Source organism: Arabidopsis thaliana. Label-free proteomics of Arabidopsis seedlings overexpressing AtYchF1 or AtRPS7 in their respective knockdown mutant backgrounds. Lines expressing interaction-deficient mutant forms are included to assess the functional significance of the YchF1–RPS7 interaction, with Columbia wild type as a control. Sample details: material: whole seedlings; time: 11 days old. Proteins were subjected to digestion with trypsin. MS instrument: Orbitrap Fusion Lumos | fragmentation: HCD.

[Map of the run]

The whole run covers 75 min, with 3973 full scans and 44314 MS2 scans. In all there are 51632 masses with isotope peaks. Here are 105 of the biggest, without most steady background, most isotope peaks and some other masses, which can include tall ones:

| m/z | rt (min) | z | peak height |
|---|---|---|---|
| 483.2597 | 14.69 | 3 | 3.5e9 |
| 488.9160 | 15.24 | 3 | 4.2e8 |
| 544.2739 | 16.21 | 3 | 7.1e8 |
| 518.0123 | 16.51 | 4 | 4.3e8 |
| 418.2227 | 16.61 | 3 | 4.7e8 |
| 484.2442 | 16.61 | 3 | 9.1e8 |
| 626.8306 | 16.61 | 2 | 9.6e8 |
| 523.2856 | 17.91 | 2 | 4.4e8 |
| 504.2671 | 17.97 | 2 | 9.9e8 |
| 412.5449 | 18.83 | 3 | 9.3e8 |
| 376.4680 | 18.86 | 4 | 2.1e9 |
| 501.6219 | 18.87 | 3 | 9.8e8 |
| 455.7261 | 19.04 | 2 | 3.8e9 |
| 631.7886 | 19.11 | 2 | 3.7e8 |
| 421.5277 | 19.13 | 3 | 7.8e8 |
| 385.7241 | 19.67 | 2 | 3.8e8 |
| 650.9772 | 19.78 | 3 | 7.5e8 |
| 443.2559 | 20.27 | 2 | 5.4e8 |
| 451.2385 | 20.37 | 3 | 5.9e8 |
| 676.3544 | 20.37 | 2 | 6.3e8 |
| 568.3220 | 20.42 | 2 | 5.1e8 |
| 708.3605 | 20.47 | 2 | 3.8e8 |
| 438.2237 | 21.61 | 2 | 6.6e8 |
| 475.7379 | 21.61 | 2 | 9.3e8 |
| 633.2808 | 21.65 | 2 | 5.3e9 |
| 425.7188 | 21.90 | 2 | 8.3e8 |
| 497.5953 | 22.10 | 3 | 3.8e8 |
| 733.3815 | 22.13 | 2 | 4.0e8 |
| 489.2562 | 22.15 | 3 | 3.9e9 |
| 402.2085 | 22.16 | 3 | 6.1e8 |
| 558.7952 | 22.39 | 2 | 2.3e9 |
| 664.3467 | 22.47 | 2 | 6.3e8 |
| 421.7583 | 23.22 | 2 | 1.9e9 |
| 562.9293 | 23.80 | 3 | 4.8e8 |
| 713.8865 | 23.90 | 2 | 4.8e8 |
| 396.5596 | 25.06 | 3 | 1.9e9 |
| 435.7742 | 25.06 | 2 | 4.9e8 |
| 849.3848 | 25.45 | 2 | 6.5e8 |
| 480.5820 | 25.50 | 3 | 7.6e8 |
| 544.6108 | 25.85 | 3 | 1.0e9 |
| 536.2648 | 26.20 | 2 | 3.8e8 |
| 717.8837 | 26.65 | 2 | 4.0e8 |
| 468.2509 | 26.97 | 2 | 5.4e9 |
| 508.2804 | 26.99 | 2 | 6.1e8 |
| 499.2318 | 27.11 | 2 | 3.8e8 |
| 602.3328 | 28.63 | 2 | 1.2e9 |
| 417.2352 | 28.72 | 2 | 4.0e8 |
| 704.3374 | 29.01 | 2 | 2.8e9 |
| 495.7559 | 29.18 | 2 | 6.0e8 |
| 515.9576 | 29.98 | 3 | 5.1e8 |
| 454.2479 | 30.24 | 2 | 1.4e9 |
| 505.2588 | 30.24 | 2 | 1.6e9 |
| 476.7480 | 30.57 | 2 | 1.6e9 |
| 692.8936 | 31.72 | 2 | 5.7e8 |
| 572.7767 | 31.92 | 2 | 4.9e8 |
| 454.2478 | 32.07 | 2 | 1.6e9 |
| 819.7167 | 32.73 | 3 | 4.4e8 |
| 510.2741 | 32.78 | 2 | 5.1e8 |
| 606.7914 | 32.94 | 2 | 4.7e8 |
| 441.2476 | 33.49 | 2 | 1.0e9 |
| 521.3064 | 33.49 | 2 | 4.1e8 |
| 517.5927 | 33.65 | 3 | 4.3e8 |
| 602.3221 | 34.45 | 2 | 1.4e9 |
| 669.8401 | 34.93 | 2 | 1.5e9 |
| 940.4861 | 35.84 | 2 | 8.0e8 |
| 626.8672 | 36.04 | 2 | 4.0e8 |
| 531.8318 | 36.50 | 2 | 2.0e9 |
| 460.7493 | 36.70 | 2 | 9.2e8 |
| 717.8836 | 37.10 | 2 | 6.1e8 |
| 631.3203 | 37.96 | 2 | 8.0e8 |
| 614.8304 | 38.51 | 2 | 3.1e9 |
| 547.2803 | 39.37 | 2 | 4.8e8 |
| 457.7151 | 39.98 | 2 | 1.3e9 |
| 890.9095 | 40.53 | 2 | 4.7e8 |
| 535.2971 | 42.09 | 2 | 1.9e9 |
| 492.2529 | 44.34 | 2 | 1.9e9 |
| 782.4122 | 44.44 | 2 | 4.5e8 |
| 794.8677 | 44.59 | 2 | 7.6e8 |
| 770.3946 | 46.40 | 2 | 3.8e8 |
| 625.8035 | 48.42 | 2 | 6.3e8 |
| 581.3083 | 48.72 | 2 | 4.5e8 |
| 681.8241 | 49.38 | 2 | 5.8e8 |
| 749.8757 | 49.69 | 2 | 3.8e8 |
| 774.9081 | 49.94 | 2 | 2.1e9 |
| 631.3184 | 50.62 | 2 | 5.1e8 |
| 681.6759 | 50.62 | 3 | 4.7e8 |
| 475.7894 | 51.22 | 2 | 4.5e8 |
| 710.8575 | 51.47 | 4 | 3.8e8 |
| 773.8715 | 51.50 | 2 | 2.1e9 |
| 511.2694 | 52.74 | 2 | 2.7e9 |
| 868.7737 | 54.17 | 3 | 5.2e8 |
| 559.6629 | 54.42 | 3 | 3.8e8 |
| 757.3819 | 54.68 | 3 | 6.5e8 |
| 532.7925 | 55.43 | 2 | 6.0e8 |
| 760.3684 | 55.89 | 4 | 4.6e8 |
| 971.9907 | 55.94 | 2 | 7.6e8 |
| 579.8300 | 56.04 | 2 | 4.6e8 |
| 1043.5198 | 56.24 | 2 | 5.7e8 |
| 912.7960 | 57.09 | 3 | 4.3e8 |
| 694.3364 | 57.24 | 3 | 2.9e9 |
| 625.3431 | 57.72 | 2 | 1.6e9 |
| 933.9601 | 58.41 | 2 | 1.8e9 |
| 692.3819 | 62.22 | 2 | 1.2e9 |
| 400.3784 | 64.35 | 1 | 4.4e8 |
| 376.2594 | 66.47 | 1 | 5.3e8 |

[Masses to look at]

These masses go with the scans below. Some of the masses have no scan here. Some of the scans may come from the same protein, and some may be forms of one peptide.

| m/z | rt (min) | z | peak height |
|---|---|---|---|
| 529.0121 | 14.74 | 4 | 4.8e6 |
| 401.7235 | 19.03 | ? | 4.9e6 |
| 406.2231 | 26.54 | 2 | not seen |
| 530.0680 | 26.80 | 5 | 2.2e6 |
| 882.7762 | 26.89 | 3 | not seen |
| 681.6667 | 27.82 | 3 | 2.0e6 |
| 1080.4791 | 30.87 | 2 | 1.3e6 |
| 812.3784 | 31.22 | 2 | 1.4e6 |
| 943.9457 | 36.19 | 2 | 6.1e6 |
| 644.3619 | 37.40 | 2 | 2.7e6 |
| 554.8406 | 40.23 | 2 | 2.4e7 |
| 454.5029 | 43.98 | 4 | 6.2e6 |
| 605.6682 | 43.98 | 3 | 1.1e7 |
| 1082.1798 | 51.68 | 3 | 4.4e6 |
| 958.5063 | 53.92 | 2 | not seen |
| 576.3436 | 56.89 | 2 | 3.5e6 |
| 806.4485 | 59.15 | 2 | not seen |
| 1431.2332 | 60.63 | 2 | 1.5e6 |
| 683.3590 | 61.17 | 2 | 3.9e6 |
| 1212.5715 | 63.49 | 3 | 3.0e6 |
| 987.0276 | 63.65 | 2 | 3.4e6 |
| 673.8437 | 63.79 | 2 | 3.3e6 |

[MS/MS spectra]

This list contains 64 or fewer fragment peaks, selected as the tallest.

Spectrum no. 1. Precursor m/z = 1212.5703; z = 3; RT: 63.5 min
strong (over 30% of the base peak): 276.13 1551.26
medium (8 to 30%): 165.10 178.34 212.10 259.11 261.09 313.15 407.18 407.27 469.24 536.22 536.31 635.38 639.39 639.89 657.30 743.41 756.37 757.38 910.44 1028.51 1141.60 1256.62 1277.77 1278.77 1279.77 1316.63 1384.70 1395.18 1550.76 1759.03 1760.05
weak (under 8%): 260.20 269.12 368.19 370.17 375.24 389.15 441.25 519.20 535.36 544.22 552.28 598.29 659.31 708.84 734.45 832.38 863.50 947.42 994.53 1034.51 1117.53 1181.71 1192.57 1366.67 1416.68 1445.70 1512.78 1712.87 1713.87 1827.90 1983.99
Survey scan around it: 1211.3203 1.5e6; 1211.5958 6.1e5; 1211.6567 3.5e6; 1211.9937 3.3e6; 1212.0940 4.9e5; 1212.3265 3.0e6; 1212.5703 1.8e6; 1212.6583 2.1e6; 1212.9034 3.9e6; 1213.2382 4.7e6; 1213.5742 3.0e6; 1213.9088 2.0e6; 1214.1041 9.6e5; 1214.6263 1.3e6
Fragment matches:
260.20 → y2 +LK
407.27 → y3 +F
536.31 → y4 +E
635.38 → y5 +V
734.45 → y6 +V
863.50 → y7 +E
994.53 → y8 +M
1141.60 → y9 +F
1256.62 → y10 +D
1384.70 → y11 +Q
1512.78 → y12 +K
1712.87 → y14 +EA
1827.90 → y15 +D
1983.99 → y17 +GV
1192.57 → y21++
1316.63 → y23++ +TF
1550.76 → y28++
276.13 → b2 +FQ
407.18 → b3 +M
536.22 → b4 +E
1366.67 → y11-H2O
259.11 → b2-NH3
519.20 → b4-NH3
1117.53 → b21-H2O++
212.10 → internal PN
261.09 → internal ME
313.15 → internal PNT
370.17 → internal PNTG
469.24 → internal PNTGV
1551.26 → y28++ isotope
1713.87 → y14 isotope
Top candidate: FQMEPNTGVTFDDVAGVDEAKQDFMEVVEFLK
ID confidence: confident, 99%
Alternatives: none
Protein: ATP-dependent zinc metalloprotease FTSH 2, chloroplastic (FTSH2, O80860) (or a close relative)
Likely also present: FSDGHIVPDFIADFISIPNGVLPPVLKPGVDISR, charge 3, m/z 1211.32; its peaks: y3 375.24, b5 544.22, b6 657.30, y7 743.41, b7 756.37, y12 1277.77

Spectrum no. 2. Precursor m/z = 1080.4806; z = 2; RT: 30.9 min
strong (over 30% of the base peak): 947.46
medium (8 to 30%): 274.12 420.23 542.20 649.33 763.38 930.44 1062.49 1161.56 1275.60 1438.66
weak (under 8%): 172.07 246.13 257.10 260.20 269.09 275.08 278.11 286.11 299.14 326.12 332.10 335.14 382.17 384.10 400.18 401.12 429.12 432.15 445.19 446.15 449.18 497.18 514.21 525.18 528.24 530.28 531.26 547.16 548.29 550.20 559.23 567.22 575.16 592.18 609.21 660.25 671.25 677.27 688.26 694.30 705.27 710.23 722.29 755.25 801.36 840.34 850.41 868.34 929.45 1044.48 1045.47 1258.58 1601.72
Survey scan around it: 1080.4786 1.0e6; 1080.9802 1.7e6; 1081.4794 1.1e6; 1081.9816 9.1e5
Fragment matches:
260.20 → y2 +LK
420.23 → y3 +C[+57.0215]
548.29 → y4 +Q
649.33 → y5 +T
763.38 → y6 +N
850.41 → y7 +S
947.46 → y8 +P
1062.49 → y9 +D
1161.56 → y10 +V
1275.60 → y11 +N
1438.66 → y12 +Y
1601.72 → y13 +Y
274.12 → b2 +IC[+57.0215]
445.19 → b4 +NG
559.23 → b5 +N
722.29 → b6 +Y
530.28 → y4-H2O
531.26 → y4-NH3
929.45 → y8-H2O
930.44 → y8-NH3
1044.48 → y9-H2O
1045.47 → y9-NH3
1258.58 → y11-NH3
542.20 → b5-NH3
705.27 → b6-NH3
868.34 → b7-NH3
246.13 → a2
694.30 → a6
172.07 → internal NG
275.08 → internal C[+57.0215]N
278.11 → internal NY
286.11 → internal NGN
299.14 → internal PSN
332.10 → internal C[+57.0215]NG
335.14 → internal GNY
400.18 → internal PSNT
446.15 → internal C[+57.0215]NGN
449.18 → internal NGNY
528.24 → internal PSNTQ
Top candidate: IC[+57.0215]NGNYYNVDPSNTQC[+57.0215]LK
ID confidence: confident, 99%
Alternatives: none
Protein: Serine carboxypeptidase-like 8 (SCPL8, Q8RUW5)

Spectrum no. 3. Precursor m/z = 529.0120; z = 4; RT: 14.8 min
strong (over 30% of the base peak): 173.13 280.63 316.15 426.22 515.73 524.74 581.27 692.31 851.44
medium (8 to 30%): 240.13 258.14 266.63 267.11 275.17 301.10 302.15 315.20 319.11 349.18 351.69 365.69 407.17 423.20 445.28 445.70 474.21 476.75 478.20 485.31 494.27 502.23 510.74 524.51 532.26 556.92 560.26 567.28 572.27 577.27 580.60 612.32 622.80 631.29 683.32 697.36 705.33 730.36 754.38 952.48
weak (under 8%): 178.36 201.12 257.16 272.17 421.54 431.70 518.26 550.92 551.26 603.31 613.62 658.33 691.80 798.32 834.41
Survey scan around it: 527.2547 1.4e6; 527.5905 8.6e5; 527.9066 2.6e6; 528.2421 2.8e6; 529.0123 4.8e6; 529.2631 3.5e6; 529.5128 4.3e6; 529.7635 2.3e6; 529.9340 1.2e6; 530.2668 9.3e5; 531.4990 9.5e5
Fragment matches:
275.17 → y2 +QK
445.28 → y4 +AV
697.36 → y6 +HD
349.18 → y6++
754.38 → y7 +G
851.44 → y8 +P
426.22 → y8++
952.48 → y9 +T
476.75 → y9++
612.32 → y12++ +GTL
267.11 → b2 +HE
423.20 → b4 +VG
560.26 → b5 +H
280.63 → b5++
631.29 → b6 +A
316.15 → b6++
730.36 → b7 +V
365.69 → b7++
445.70 → b8++ +C[+57.0215]
474.21 → b9++ +G
581.27 → b11++ +TL
421.54 → b12+++ +T
556.92 → b16+++
580.60 → b17+++ +A
613.62 → b18+++ +V
257.16 → y2-H2O
258.14 → y2-NH3
834.41 → y8-NH3
515.73 → b10-H2O++
572.27 → b11-H2O++
622.80 → b12-H2O++
532.26 → a5
524.51 → precursor-H2O++++
301.10 → internal C[+57.0215]GT-H2O
319.11 → internal C[+57.0215]GT
407.17 → internal PGHD
478.20 → internal PGHDA
577.27 → internal PGHDAV
Top candidate: HEVGHAVC[+57.0215]GTLTPGHDAVQK
ID confidence: confident, 99%
Alternatives: none
Protein: ATP-dependent zinc metalloprotease FTSH 2, chloroplastic (FTSH2, O80860)

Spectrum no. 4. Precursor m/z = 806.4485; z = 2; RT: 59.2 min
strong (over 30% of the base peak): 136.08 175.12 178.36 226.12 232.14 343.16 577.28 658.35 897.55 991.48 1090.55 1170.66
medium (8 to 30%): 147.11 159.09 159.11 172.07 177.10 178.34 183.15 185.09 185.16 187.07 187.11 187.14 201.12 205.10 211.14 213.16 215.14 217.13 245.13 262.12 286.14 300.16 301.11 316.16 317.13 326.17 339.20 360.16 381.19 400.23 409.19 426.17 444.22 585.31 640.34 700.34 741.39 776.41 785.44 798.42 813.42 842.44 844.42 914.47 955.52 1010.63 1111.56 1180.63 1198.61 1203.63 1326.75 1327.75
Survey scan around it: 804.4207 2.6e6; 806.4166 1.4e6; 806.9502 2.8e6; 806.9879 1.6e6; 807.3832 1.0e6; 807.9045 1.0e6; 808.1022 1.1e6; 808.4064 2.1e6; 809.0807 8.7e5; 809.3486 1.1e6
Fragment matches:
175.12 → y1 +R
897.55 → y8
1010.63 → y9 +L
1170.66 → y10 +C[+57.0215]
1326.75 → y12 +GV
187.07 → b2 +DA
286.14 → b3 +V
343.16 → b4 +G
1327.75 → y12 isotope
Top candidate: DAVGVC[+57.0215]LPLINATIR
ID confidence: confident, 99%
Alternatives: none
Protein: Survival protein SurE-like phosphatase/nucleotidase domain-containing protein (At1g72880, A0A178WAH4)

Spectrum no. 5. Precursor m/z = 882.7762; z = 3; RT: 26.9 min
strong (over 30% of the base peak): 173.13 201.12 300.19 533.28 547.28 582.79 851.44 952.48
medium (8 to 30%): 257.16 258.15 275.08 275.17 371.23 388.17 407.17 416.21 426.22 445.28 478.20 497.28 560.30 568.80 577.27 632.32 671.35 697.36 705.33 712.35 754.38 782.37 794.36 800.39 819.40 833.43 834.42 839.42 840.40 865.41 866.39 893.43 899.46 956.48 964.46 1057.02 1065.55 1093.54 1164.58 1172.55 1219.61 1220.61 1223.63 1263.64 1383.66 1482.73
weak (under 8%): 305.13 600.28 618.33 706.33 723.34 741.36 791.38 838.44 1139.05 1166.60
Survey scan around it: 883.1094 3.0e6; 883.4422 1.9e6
Compared with scan 3, this peptide measures about 533.29 Da heavier. Recurring here: that scan's y2, y4, y6, y7, y8, y8++ and y9. Moved by the same mass, divided by the ion's charge: scan 3's b2 to 800.39 (b7 here), b4 to 956.48 (b9 here), b5 to 1093.54 (b10 here), b5++ to 547.28 (b10++ here), b6 to 1164.58 (b11 here).
Fragment matches:
275.17 → y2 +QK
445.28 → y4 +AV
560.30 → y5 +D
697.36 → y6 +H
754.38 → y7 +G
851.44 → y8 +P
426.22 → y8++
952.48 → y9 +T
1065.55 → y10 +L
533.28 → y10++
1166.60 → y11 +T
1223.63 → y12 +G
1383.66 → y13 +C[+57.0215]
1482.73 → y14 +V
1057.02 → y20++
201.12 → b2 +SL
300.19 → b3 +V
371.23 → b4 +A
671.35 → b6 +YH
800.39 → b7 +E
899.46 → b8 +V
956.48 → b9 +G
1093.54 → b10 +H
547.28 → b10++
1164.58 → b11 +A
582.79 → b11++
1263.64 → b12 +V
632.32 → b12++
712.35 → b13++ +C[+57.0215]
791.38 → b15++ +GT
257.16 → y2-H2O
258.15 → y2-NH3
833.43 → y8-H2O
834.42 → y8-NH3
782.37 → b7-H2O
173.13 → a2
388.17 → internal AVC[+57.0215]G
407.17 → internal PGHD
478.20 → internal PGHDA
577.27 → internal PGHDAV
Top candidate: SLVAYHEVGHAVC[+57.0215]GTLTPGHDAVQK
ID confidence: confident, 99%
Alternatives: none
Protein: ATP-dependent zinc metalloprotease FTSH 2, chloroplastic (FTSH2, O80860)

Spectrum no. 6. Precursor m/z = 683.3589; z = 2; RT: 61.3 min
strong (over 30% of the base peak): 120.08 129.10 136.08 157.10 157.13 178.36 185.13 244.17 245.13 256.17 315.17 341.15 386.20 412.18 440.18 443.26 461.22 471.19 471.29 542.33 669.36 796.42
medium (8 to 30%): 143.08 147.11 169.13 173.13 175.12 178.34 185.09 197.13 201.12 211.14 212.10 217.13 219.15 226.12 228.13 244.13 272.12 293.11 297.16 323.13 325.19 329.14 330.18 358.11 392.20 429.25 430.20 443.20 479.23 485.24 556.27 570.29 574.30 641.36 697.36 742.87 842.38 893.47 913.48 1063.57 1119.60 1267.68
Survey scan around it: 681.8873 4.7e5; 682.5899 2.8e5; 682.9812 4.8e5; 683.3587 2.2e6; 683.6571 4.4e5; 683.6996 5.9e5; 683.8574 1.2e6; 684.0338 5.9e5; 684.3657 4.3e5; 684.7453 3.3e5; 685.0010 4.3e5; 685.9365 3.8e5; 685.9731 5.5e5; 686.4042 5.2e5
Fragment matches:
697.36 → y6
796.42 → y7 +V
185.13 → b2 +AI
256.17 → b3 +A
570.29 → b7
669.36 → b8 +V
913.48 → b10 +PF
201.12 → y2-H2O
157.13 → a2
641.36 → a8
228.13 → internal AGV
325.19 → internal AGVP
329.14 → internal AGEA
392.20 → internal PFF
479.23 → internal PFFS
120.08 → Imm-F
Top candidate: AIAGEAGVPFFSIS
ID confidence: possible, 60%
Alternatives: another sequence or form [possible, 40%]
Protein: ATP-dependent zinc metalloprotease FTSH 2, chloroplastic (FTSH2, O80860) (or a close relative), if the peptide is right

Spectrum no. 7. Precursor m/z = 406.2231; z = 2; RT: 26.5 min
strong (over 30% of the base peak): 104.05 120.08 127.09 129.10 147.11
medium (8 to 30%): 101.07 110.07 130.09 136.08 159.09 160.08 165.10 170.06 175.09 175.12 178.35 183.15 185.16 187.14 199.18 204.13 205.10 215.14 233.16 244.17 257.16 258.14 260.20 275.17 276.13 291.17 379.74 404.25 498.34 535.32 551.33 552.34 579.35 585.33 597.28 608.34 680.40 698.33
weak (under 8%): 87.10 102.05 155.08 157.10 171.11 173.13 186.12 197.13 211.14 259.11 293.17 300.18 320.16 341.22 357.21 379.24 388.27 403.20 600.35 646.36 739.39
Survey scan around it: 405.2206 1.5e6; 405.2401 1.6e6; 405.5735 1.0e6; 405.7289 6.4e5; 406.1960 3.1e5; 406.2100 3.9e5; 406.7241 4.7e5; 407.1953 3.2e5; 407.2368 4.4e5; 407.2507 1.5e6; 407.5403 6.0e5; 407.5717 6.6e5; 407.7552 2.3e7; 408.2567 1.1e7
Fragment matches:
147.11 → y1 +K
260.20 → y2 +I
579.35 → y5 +FAT
680.40 → y6 +T
129.10 → y1-H2O
130.09 → y1-NH3
205.10 → a2
320.16 → internal TFA
104.05 → Imm-M
120.08 → Imm-F
Top candidate: MTFATIK
ID confidence: probable, 95%
Alternatives: none
Protein: Serine carboxypeptidase-like 8 (SCPL8, Q8RUW5) (or a close relative)

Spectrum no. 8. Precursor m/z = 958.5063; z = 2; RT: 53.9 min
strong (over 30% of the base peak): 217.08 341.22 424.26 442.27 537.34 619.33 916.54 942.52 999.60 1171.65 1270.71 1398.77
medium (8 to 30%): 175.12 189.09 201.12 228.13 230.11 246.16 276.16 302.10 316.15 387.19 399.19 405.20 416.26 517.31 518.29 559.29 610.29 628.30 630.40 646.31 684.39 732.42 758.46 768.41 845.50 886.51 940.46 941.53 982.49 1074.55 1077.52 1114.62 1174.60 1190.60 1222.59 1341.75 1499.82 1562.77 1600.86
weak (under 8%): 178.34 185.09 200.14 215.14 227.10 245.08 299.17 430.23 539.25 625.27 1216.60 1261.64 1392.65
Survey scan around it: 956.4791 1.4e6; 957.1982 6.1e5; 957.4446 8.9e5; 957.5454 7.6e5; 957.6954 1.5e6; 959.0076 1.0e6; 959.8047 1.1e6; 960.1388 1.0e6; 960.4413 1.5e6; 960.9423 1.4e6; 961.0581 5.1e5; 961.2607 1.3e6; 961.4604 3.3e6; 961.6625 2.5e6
Fragment matches:
175.12 → y1 +R
246.16 → y2 +A
416.26 → y4 +GL
517.31 → y5 +T
630.40 → y6 +I
758.46 → y7 +Q
886.51 → y8 +Q
999.60 → y9 +L
1114.62 → y10 +D
1171.65 → y11 +G
1270.71 → y12 +V
1341.75 → y13 +A
1398.77 → y14 +G
1499.82 → y15 +T
1600.86 → y16 +T
217.08 → b2 +SE
316.15 → b3 +V
646.31 → b7
399.19 → b4-H2O
628.30 → b7-H2O
189.09 → a2
228.13 → internal GAV
230.11 → internal TGA
Top candidate: SEVTTGAVGDLQQITGLAR
ID confidence: confident, 99%
Alternatives: none
Protein: ATP-dependent zinc metalloprotease FTSH 2, chloroplastic (FTSH2, O80860)

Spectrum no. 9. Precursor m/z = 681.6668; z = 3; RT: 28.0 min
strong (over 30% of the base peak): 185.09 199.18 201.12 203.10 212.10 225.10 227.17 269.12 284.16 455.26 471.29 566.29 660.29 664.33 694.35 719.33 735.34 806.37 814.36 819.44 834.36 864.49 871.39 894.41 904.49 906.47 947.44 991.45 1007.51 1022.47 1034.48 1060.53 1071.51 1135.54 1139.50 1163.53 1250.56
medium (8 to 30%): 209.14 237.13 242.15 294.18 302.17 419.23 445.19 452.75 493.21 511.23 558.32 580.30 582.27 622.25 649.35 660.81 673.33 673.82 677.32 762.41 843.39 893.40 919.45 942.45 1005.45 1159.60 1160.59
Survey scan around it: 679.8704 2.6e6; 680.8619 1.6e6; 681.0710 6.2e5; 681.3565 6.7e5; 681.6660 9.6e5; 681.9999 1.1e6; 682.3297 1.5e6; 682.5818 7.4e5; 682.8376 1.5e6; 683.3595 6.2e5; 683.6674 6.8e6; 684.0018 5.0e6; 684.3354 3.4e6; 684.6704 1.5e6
Fragment matches:
419.23 → y4
566.29 → y5 +F
694.35 → y6 +Q
904.49 → y8 +PL
452.75 → y8++
660.29 → b8
814.36 → b10 +PG
871.39 → b11 +G
1139.50 → b14 +PGN
677.32 → y6-NH3
843.39 → a11
212.10 → internal GGP
269.12 → internal PGN
Top candidate: RSGGGMGGPGGPGNPLQFGQSK
ID confidence: probable, 90%
Alternatives: none
Protein: ATP-dependent zinc metalloprotease FTSH 2, chloroplastic (FTSH2, O80860)

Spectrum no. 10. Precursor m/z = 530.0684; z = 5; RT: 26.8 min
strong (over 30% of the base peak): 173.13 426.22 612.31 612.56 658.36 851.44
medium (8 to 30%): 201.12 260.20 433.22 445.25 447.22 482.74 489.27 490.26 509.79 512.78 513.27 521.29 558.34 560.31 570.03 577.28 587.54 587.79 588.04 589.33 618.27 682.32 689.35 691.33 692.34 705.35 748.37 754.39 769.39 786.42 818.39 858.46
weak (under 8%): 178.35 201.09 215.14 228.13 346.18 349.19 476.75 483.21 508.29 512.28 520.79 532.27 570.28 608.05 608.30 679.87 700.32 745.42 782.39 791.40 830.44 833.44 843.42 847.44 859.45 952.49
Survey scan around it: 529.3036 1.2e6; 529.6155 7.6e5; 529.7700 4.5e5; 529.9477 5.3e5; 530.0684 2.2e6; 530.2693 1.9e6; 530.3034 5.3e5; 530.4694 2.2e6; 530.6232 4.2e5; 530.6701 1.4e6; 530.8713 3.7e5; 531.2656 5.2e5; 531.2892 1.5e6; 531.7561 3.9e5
Same neutral mass as scan 5, at another charge and at about the same time. The peaks in common include that scan's b2, y5, y7, y8, y8++ and y9.
Fragment matches:
560.31 → y5
349.19 → y6++ +H
754.39 → y7 +G
851.44 → y8 +P
426.22 → y8++
952.49 → y9 +T
476.75 → y9++
692.34 → y13++
201.12 → b2 +SL
791.40 → b23+++
782.39 → b7-H2O
173.13 → a2
577.28 → internal PGHDAV
Top candidate: SLVAYHEVGHAVC[+57.0215]GTLTPGHDAVQK
ID confidence: probable, 90%
Alternatives: none
Protein: ATP-dependent zinc metalloprotease FTSH 2, chloroplastic (FTSH2, O80860)

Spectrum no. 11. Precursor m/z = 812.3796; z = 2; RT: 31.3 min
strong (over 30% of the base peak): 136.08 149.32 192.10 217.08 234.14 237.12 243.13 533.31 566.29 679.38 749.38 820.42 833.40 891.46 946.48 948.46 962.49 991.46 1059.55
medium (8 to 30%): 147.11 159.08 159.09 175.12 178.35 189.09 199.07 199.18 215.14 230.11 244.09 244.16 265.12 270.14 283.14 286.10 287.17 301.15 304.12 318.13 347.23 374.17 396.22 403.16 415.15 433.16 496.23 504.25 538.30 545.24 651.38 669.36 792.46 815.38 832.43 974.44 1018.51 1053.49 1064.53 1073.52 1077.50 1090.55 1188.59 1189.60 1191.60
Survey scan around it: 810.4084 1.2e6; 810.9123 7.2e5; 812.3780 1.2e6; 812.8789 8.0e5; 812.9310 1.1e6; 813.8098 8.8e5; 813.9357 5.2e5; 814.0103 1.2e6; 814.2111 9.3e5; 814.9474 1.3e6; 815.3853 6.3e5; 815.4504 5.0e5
Fragment matches:
147.11 → y1 +K
234.14 → y2 +S
347.23 → y3 +I
533.31 → y4 +W
749.38 → y6 +SE
820.42 → y7 +A
891.46 → y8 +A
962.49 → y9 +A
1090.55 → y10 +Q
1191.60 → y11 +T
217.08 → b2 +TD
304.12 → b3 +S
433.16 → b4 +E
1073.52 → y10-NH3
199.07 → b2-H2O
286.10 → b3-H2O
415.15 → b4-H2O
189.09 → a2
230.11 → internal AAS
283.14 → internal TQA-H2O
301.15 → internal TQA
318.13 → internal SET
403.16 → internal SEW
159.09 → Imm-W
Top candidate: TDSETQAAASEWISK
ID confidence: confident, 99%
Alternatives: none
Protein: Survival protein SurE-like phosphatase/nucleotidase domain-containing protein (At1g72880, A0A178WAH4)
Likely also present: LLDSHLIPSAGASESK, charge 2, m/z 812.93; its peaks: b5 566.29, b6 679.38, b7 792.46, y9 833.40, y10 946.48

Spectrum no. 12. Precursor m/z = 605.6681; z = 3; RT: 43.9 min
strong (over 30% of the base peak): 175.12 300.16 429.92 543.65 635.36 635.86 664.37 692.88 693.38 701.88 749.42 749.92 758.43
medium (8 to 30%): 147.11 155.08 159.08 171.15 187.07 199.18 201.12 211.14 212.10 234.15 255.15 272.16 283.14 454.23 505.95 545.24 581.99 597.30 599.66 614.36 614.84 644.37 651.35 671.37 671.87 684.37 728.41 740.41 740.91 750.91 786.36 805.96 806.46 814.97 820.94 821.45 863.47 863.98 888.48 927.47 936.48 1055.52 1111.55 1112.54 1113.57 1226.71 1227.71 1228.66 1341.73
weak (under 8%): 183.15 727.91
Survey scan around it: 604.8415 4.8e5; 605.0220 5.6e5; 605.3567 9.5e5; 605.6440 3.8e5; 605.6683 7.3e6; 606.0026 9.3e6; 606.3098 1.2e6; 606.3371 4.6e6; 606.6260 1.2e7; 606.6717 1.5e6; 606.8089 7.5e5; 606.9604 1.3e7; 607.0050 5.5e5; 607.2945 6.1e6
Fragment matches:
175.12 → y1 +R
644.37 → y11++
701.88 → y12++ +D
758.43 → y13++ +L
505.95 → y13+++
814.97 → y14++ +I
543.65 → y14+++
581.99 → y15+++ +D
187.07 → b2 +AD
300.16 → b3 +I
820.94 → b15++
635.36 → y11-H2O++
692.88 → y12-H2O++
693.38 → y12-NH3++
749.42 → y13-H2O++
749.92 → y13-NH3++
805.96 → y14-H2O++
806.46 → y14-NH3++
863.47 → y15-H2O++
863.98 → y15-NH3++
159.08 → a2
272.16 → a3
599.66 → precursor-H2O+++
155.08 → internal PG
635.86 → y11-H2O++ isotope
821.45 → b15++ isotope
Top candidate: ADILDSALLRPGRFDR
ID confidence: probable, 90%
Alternatives: none
Protein: ATP-dependent zinc metalloprotease FTSH 2, chloroplastic (FTSH2, O80860) (or a close relative)

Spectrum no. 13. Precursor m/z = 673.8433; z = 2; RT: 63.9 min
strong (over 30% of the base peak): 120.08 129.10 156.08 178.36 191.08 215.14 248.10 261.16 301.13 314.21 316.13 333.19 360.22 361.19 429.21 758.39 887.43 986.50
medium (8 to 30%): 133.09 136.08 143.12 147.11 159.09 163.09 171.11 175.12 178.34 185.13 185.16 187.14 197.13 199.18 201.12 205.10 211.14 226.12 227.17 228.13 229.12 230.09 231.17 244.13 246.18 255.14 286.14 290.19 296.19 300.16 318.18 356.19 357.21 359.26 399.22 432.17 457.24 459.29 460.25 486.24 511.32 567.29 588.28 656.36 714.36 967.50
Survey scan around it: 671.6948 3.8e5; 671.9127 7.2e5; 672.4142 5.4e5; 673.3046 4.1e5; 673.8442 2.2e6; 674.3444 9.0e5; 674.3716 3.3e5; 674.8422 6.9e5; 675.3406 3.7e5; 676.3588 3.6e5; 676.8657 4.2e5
Fragment matches: none made
Top candidate: no confident match

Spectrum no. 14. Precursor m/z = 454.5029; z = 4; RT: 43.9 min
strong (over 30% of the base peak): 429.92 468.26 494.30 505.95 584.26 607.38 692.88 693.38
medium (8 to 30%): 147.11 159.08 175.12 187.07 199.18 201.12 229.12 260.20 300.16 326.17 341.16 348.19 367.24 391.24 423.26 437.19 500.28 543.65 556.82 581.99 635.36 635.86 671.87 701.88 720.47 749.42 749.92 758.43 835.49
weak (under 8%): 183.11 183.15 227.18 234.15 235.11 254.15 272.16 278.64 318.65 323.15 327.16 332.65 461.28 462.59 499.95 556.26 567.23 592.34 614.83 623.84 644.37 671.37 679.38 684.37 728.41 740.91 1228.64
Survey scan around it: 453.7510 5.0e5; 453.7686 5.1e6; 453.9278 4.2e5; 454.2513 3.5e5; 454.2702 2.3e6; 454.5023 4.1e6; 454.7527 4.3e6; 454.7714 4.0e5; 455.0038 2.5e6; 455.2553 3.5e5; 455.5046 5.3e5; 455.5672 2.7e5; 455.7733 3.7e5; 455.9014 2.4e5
The same neutral mass as scan 12, in a different charge state and at about the same time. Recurring here: that scan's b3, y1, y11++, y12++, y13++, y13+++, y14+++ and y15+++.
Fragment matches:
175.12 → y1 +R
644.37 → y11++
429.92 → y11+++
701.88 → y12++ +D
468.26 → y12+++
758.43 → y13++ +L
505.95 → y13+++
543.65 → y14+++ +I
581.99 → y15+++ +D
187.07 → b2 +AD
300.16 → b3 +I
500.28 → y8-NH3++
556.82 → y9-NH3++
592.34 → y10-NH3++
635.36 → y11-H2O++
635.86 → y11-NH3++
692.88 → y12-H2O++
693.38 → y12-NH3++
749.42 → y13-H2O++
749.92 → y13-NH3++
159.08 → a2
272.16 → a3
199.18 → internal IL-CO
201.12 → internal DI-CO
227.18 → internal IL
229.12 → internal DI
Top candidate: ADILDSALLRPGRFDR
ID confidence: probable, 90%
Alternatives: none
Protein: ATP-dependent zinc metalloprotease FTSH 2, chloroplastic (FTSH2, O80860) (or a close relative)

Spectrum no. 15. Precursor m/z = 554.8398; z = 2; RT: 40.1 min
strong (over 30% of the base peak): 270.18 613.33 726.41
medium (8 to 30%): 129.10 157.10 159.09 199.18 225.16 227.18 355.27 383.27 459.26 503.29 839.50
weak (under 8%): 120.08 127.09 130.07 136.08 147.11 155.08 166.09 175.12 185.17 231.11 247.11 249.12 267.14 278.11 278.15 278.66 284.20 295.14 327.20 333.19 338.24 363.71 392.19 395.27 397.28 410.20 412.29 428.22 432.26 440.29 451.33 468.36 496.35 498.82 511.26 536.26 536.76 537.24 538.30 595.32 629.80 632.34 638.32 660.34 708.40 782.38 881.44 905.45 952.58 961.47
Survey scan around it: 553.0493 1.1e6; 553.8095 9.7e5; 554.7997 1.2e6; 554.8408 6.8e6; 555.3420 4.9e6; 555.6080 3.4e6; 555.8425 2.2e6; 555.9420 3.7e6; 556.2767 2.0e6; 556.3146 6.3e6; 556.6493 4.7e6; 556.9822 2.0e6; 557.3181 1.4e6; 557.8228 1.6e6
Fragment matches:
147.11 → y1 +K
459.26 → y5
278.66 → y6++ +P
613.33 → y7 +G
726.41 → y8 +I
363.71 → y8++
839.50 → y9 +L
952.58 → y10 +L
157.10 → b2 +GV
270.18 → b3 +L
383.27 → b4 +L
496.35 → b5 +I
538.30 → y6-H2O
595.32 → y7-H2O
708.40 → y8-H2O
129.10 → a2
355.27 → a4
468.36 → a5
127.09 → internal GP-CO
155.08 → internal GP
199.18 → internal LL-CO
227.18 → internal LL
284.20 → internal LIG
397.28 → internal LLIG
410.20 → internal PPGTG
Top candidate: GVLLIGPPGTGK
ID confidence: confident, 99%
Alternatives: none
Protein: ATP-dependent zinc metalloprotease FTSH 2, chloroplastic (FTSH2, O80860)

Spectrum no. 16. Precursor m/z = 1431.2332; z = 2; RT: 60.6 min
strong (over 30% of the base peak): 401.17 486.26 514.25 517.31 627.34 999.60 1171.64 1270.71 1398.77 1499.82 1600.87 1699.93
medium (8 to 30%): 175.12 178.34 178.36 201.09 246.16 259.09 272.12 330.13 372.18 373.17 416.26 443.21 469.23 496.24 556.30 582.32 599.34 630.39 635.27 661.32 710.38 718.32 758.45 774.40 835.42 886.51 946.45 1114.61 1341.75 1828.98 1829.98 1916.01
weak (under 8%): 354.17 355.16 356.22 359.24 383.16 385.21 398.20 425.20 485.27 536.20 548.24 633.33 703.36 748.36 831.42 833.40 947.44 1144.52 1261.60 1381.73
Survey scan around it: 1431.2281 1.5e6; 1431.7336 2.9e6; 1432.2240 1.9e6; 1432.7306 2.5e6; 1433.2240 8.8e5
Compared with scan 8, the neutral mass is about 945.45 Da heavier. Shared peaks include scan 8's y9, y10, y11, y12, y13, y14, y15 and y16. Shifted by that mass: scan 8's b3 to 1261.60 (b12 here).
Fragment matches:
175.12 → y1 +R
246.16 → y2 +A
359.24 → y3 +L
416.26 → y4 +G
517.31 → y5 +T
630.39 → y6 +I
758.45 → y7 +Q
886.51 → y8 +Q
999.60 → y9 +L
1114.61 → y10 +D
1171.64 → y11 +G
1270.71 → y12 +V
1341.75 → y13 +A
1398.77 → y14 +G
1499.82 → y15 +T
1600.87 → y16 +T
1699.93 → y17 +V
1828.98 → y18 +E
1916.01 → y19 +S
272.12 → b3 +AAE
401.17 → b4 +E
514.25 → b5 +I
627.34 → b6 +I
774.40 → b7 +F
946.45 → b9 +GD
1261.60 → b12 +SEV
383.16 → b4-H2O
496.24 → b5-H2O
1144.52 → b11-H2O
373.17 → a4
486.26 → a5
599.34 → a6
201.09 → internal AE
259.09 → internal EE
330.13 → internal AEE
354.17 → internal EEI-H2O
356.22 → internal EII
372.18 → internal EEI
385.21 → internal VGDL
443.21 → internal AEEI
1829.98 → y18 isotope
Top candidate: AAEEIIFGDSEVTTGAVGDLQQITGLAR
ID confidence: confident, 99%
Alternatives: none
Protein: ATP-dependent zinc metalloprotease FTSH 2, chloroplastic (FTSH2, O80860)

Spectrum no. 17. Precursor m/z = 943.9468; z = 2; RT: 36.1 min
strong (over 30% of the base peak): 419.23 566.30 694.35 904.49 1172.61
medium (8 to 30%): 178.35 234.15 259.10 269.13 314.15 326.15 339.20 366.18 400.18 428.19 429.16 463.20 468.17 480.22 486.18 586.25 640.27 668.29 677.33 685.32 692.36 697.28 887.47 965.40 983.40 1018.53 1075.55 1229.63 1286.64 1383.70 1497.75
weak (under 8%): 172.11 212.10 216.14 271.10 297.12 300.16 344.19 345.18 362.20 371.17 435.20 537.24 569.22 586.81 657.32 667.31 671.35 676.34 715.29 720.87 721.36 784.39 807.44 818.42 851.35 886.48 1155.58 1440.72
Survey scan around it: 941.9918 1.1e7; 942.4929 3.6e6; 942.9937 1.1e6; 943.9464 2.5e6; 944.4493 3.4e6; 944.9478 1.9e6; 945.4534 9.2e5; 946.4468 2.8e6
Against scan 9, this peptide measures about 156.10 Da lighter. Recurring here: that scan's y4, y5, y6 and y8. Moved by the same mass: that scan's b11 to 715.29 (b10 here), b14 to 983.40 (b13 here).
Fragment matches:
234.15 → y2 +SK
362.20 → y3 +Q
419.23 → y4 +G
566.30 → y5 +F
694.35 → y6 +Q
807.44 → y7 +L
904.49 → y8 +P
1018.53 → y9 +N
1075.55 → y10 +G
1172.61 → y11 +P
586.81 → y11++
1229.63 → y12 +G
1286.64 → y13 +G
1383.70 → y14 +P
692.36 → y14++
1440.72 → y15 +G
720.87 → y15++
1497.75 → y16 +G
259.10 → b4
715.29 → b10
983.40 → b13 +PGN
216.14 → y2-H2O
344.19 → y3-H2O
345.18 → y3-NH3
676.34 → y6-H2O
677.33 → y6-NH3
886.48 → y8-H2O
887.47 → y8-NH3
1155.58 → y11-NH3
429.16 → b6-H2O
486.18 → b7-H2O
697.28 → b10-H2O
851.35 → b12-H2O
212.10 → internal NP
269.13 → internal PGN
326.15 → internal GPGN
339.20 → internal PLQ
366.18 → internal PGNP
480.22 → internal PGGPGN
671.35 → internal PLQFGQ
Top candidate: SGGGMGGPGGPGNPLQFGQSK
ID confidence: confident, 99%
Alternatives: none
Protein: ATP-dependent zinc metalloprotease FTSH 2, chloroplastic (FTSH2, O80860)

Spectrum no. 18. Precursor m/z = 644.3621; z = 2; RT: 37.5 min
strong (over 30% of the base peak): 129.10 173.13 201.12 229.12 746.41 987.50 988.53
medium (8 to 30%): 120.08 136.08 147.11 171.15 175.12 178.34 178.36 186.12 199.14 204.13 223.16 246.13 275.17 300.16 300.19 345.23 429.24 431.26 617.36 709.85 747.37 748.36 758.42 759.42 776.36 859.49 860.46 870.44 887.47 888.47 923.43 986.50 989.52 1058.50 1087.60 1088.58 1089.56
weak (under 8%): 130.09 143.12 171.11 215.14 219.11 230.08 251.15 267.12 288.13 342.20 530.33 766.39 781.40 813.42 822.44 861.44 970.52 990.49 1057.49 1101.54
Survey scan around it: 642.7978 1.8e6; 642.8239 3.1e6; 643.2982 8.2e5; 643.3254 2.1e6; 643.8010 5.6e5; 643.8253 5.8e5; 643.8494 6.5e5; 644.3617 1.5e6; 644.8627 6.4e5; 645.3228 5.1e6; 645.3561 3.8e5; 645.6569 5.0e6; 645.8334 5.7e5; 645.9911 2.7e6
Fragment matches:
147.11 → y1 +K
204.13 → y2 +G
275.17 → y3 +A
431.26 → y5 +GV
530.33 → y6 +V
617.36 → y7 +S
746.41 → y8 +E
859.49 → y9 +I
988.53 → y10 +E
1087.60 → y11 +V
201.12 → b2 +SI
300.19 → b3 +V
429.24 → b4 +E
129.10 → y1-H2O
130.09 → y1-NH3
186.12 → y2-H2O
970.52 → y10-H2O
173.13 → a2
342.20 → internal IVE
Top candidate: SIVEIESVGVAGK
ID confidence: confident, 99%
Alternatives: none
Protein: Survival protein SurE-like phosphatase/nucleotidase domain-containing protein (At1g72880, A0A178WAH4)

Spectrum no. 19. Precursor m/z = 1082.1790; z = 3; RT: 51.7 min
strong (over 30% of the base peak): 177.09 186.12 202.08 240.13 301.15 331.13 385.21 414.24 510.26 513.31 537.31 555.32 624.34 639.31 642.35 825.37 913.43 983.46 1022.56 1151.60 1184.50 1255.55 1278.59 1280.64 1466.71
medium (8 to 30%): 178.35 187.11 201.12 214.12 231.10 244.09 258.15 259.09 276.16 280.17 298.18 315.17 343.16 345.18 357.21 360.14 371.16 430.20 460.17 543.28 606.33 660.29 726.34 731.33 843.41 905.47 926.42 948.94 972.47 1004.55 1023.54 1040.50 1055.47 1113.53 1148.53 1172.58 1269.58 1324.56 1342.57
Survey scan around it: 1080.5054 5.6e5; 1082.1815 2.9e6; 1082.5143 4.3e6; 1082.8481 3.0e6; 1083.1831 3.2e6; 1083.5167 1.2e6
Fragment matches:
177.09 → y2 +SA
276.16 → y3 +V
258.15 → b2 +EK
555.32 → b5 +PTV
642.35 → b6 +S
1022.56 → b10
1151.60 → b11 +E
1280.64 → b12 +E
1466.71 → b14 +GE
913.43 → b17++ +TEE
948.94 → b18++ +A
1113.53 → b21++ +SLE
1278.59 → b24++ +SNE
240.13 → b2-H2O
537.31 → b5-H2O
624.34 → b6-H2O
905.47 → b9-H2O
1004.55 → b10-H2O
983.46 → b19-H2O++
1040.50 → b20-NH3++
1269.58 → b24-H2O++
186.12 → internal NV-CO
187.11 → internal VS
201.12 → internal TV
202.08 → internal SN
214.12 → internal NV
231.10 → internal ET
244.09 → internal NE
259.09 → internal EE
280.17 → internal PTV-H2O
298.18 → internal PTV
301.15 → internal SNV
315.17 → internal LSN
331.13 → internal ESN
343.16 → internal NEV
360.14 → internal ETE
385.21 → internal PTVS
414.24 → internal VLSN
430.20 → internal SNEV
460.17 → internal ESNE
510.26 → internal PPSVE
639.31 → internal PPSVEE
Top candidate: EKPTVSPPSVEEGETEEASLESNEVLSNVSA
ID confidence: probable, 90%
Alternatives: none
Protein: RNA-binding protein CP33, chloroplastic (CP33, Q39061)

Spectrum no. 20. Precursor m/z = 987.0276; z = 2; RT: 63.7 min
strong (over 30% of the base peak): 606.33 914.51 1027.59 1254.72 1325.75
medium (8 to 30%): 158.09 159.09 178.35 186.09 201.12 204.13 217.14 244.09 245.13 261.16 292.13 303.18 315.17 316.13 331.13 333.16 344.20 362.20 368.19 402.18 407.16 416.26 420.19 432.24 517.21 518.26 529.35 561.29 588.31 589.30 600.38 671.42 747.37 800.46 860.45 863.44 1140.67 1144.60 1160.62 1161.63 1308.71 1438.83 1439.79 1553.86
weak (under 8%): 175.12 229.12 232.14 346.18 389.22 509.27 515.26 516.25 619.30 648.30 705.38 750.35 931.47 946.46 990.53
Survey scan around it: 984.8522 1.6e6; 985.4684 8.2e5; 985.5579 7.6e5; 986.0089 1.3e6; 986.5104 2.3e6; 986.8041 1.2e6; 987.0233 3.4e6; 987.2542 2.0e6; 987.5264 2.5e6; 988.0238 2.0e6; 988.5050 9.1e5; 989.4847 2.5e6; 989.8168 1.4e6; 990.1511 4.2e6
Fragment matches:
175.12 → y1 +R
232.14 → y2 +G
303.18 → y3 +A
416.26 → y4 +L
529.35 → y5 +I
600.38 → y6 +A
671.42 → y7 +A
800.46 → y8 +E
914.51 → y9 +N
1027.59 → y10 +L
1140.67 → y11 +L
1254.72 → y12 +N
1325.75 → y13 +A
1438.83 → y14 +L
1553.86 → y15 +D
292.13 → b3 +GFS
420.19 → b5 +GA
648.30 → b7 +DL
946.46 → b10 +ANL
158.09 → y1-NH3
402.18 → b5-H2O
517.21 → b6-H2O
186.09 → internal AN
201.12 → internal DL-CO
229.12 → internal DL
244.09 → internal NE
331.13 → internal SGAD
Top candidate: GFSGADLANLLNEAAILAGR
ID confidence: confident, 99%
Alternatives: none
Protein: ATP-dependent zinc metalloprotease FTSH 2, chloroplastic (FTSH2, O80860) (or a close relative)

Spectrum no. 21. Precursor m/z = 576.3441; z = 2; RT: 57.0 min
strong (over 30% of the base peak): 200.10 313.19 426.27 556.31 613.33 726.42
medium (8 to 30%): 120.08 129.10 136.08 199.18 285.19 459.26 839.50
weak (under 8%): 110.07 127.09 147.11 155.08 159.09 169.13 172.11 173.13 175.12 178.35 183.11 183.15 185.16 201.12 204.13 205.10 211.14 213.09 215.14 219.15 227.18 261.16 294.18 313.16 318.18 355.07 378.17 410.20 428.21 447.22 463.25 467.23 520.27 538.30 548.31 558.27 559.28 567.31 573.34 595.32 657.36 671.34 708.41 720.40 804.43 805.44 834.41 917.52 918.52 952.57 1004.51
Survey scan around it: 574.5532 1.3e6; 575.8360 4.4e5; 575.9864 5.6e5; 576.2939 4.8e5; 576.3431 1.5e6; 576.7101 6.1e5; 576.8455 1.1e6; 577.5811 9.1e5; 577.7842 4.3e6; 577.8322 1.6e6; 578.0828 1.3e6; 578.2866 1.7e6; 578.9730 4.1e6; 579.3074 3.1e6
Relative to scan 15, the neutral mass is about 43.01 Da heavier. Shared peaks include scan 15's y1, y5, y7, y8 and y9. Shifted by that mass: that scan's b2 to 200.10, b3 to 313.19, b4 to 426.27.
Fragment matches:
147.11 → y1 +K
204.13 → y2 +G
459.26 → y5 +PGT
556.31 → y6 +P
613.33 → y7 +G
726.42 → y8 +I
839.50 → y9 +L
200.10 → b2 +[+43.0058]-GV
313.19 → b3 +L
426.27 → b4 +L
129.10 → y1-H2O
538.30 → y6-H2O
595.32 → y7-H2O
708.41 → y8-H2O
172.11 → a2
285.19 → a3
127.09 → internal GP-CO
155.08 → internal GP
199.18 → internal LL-CO
227.18 → internal LL
410.20 → internal PPGTG
Top candidate: [+43.0058]-GVLLIGPPGTGK
ID confidence: probable, 90%
Alternatives: none
Protein: ATP-dependent zinc metalloprotease FTSH 2, chloroplastic (FTSH2, O80860)

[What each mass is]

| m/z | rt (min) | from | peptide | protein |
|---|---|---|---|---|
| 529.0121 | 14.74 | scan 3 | HEVGHAVC[+57.0215]GTLTPGHDAVQK | FTSH2 |
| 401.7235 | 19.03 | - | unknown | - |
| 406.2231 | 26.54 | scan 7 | MTFATIK | SCPL8 (or a close relative) |
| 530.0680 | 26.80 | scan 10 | SLVAYHEVGHAVC[+57.0215]GTLTPGHDAVQK | FTSH2 |
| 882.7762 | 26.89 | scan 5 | SLVAYHEVGHAVC[+57.0215]GTLTPGHDAVQK | FTSH2 |
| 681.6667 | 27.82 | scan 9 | RSGGGMGGPGGPGNPLQFGQSK | FTSH2 |
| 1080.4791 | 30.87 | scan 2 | IC[+57.0215]NGNYYNVDPSNTQC[+57.0215]LK | SCPL8 |
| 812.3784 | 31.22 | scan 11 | TDSETQAAASEWISK | Survival protein SurE-like phosphatase/nucleotidase domain-containing protein (A0A178WAH4) |
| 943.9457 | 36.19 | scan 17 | SGGGMGGPGGPGNPLQFGQSK | FTSH2 |
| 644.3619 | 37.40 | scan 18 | SIVEIESVGVAGK | Survival protein SurE-like phosphatase/nucleotidase domain-containing protein (A0A178WAH4) |
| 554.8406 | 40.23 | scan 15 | GVLLIGPPGTGK | FTSH2 |
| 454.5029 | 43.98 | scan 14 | ADILDSALLRPGRFDR | FTSH2 (or a close relative) |
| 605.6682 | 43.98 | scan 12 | ADILDSALLRPGRFDR | FTSH2 (or a close relative) |
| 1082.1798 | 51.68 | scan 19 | EKPTVSPPSVEEGETEEASLESNEVLSNVSA | CP33 |
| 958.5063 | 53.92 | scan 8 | SEVTTGAVGDLQQITGLAR | FTSH2 |
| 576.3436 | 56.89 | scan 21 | [+43.0058]-GVLLIGPPGTGK | FTSH2 |
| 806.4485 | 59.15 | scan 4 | DAVGVC[+57.0215]LPLINATIR | Survival protein SurE-like phosphatase/nucleotidase domain-containing protein (A0A178WAH4) |
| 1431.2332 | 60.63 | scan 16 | AAEEIIFGDSEVTTGAVGDLQQITGLAR | FTSH2 |
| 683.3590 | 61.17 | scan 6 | AIAGEAGVPFFSIS (uncertain) | FTSH2 (or a close relative), if the peptide is right |
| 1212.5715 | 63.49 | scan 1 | FQMEPNTGVTFDDVAGVDEAKQDFMEVVEFLK | FTSH2 (or a close relative) |
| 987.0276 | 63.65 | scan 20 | GFSGADLANLLNEAAILAGR | FTSH2 (or a close relative) |
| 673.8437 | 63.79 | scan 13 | unknown | - |

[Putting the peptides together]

- Scans 1, 3, 5, 8, 9, 10, 12, 14, 15, 16, 17, 20 and 21: 10 peptides of ATP-dependent zinc metalloprotease FTSH 2, chloroplastic (FTSH2, O80860). These scans cover residues 192-213, 216-247, 262-273, 375-390, 430-449, 483-507 and 548-575 of its 695 residues. 3 of the peptides could also come from a close relative. Scan 6 may belong here too.
- Scans 2 and 7: 2 peptides of Serine carboxypeptidase-like 8 (SCPL8, Q8RUW5). These scans cover residues 240-257 and 401-407 of its 433 residues. 1 of the peptides could also come from a close relative.
- Scans 4, 11 and 18: 3 peptides of Survival protein SurE-like phosphatase/nucleotidase domain-containing protein (At1g72880, A0A178WAH4). These scans cover residues 205-219, 307-319 and 365-379 of its 385 residues.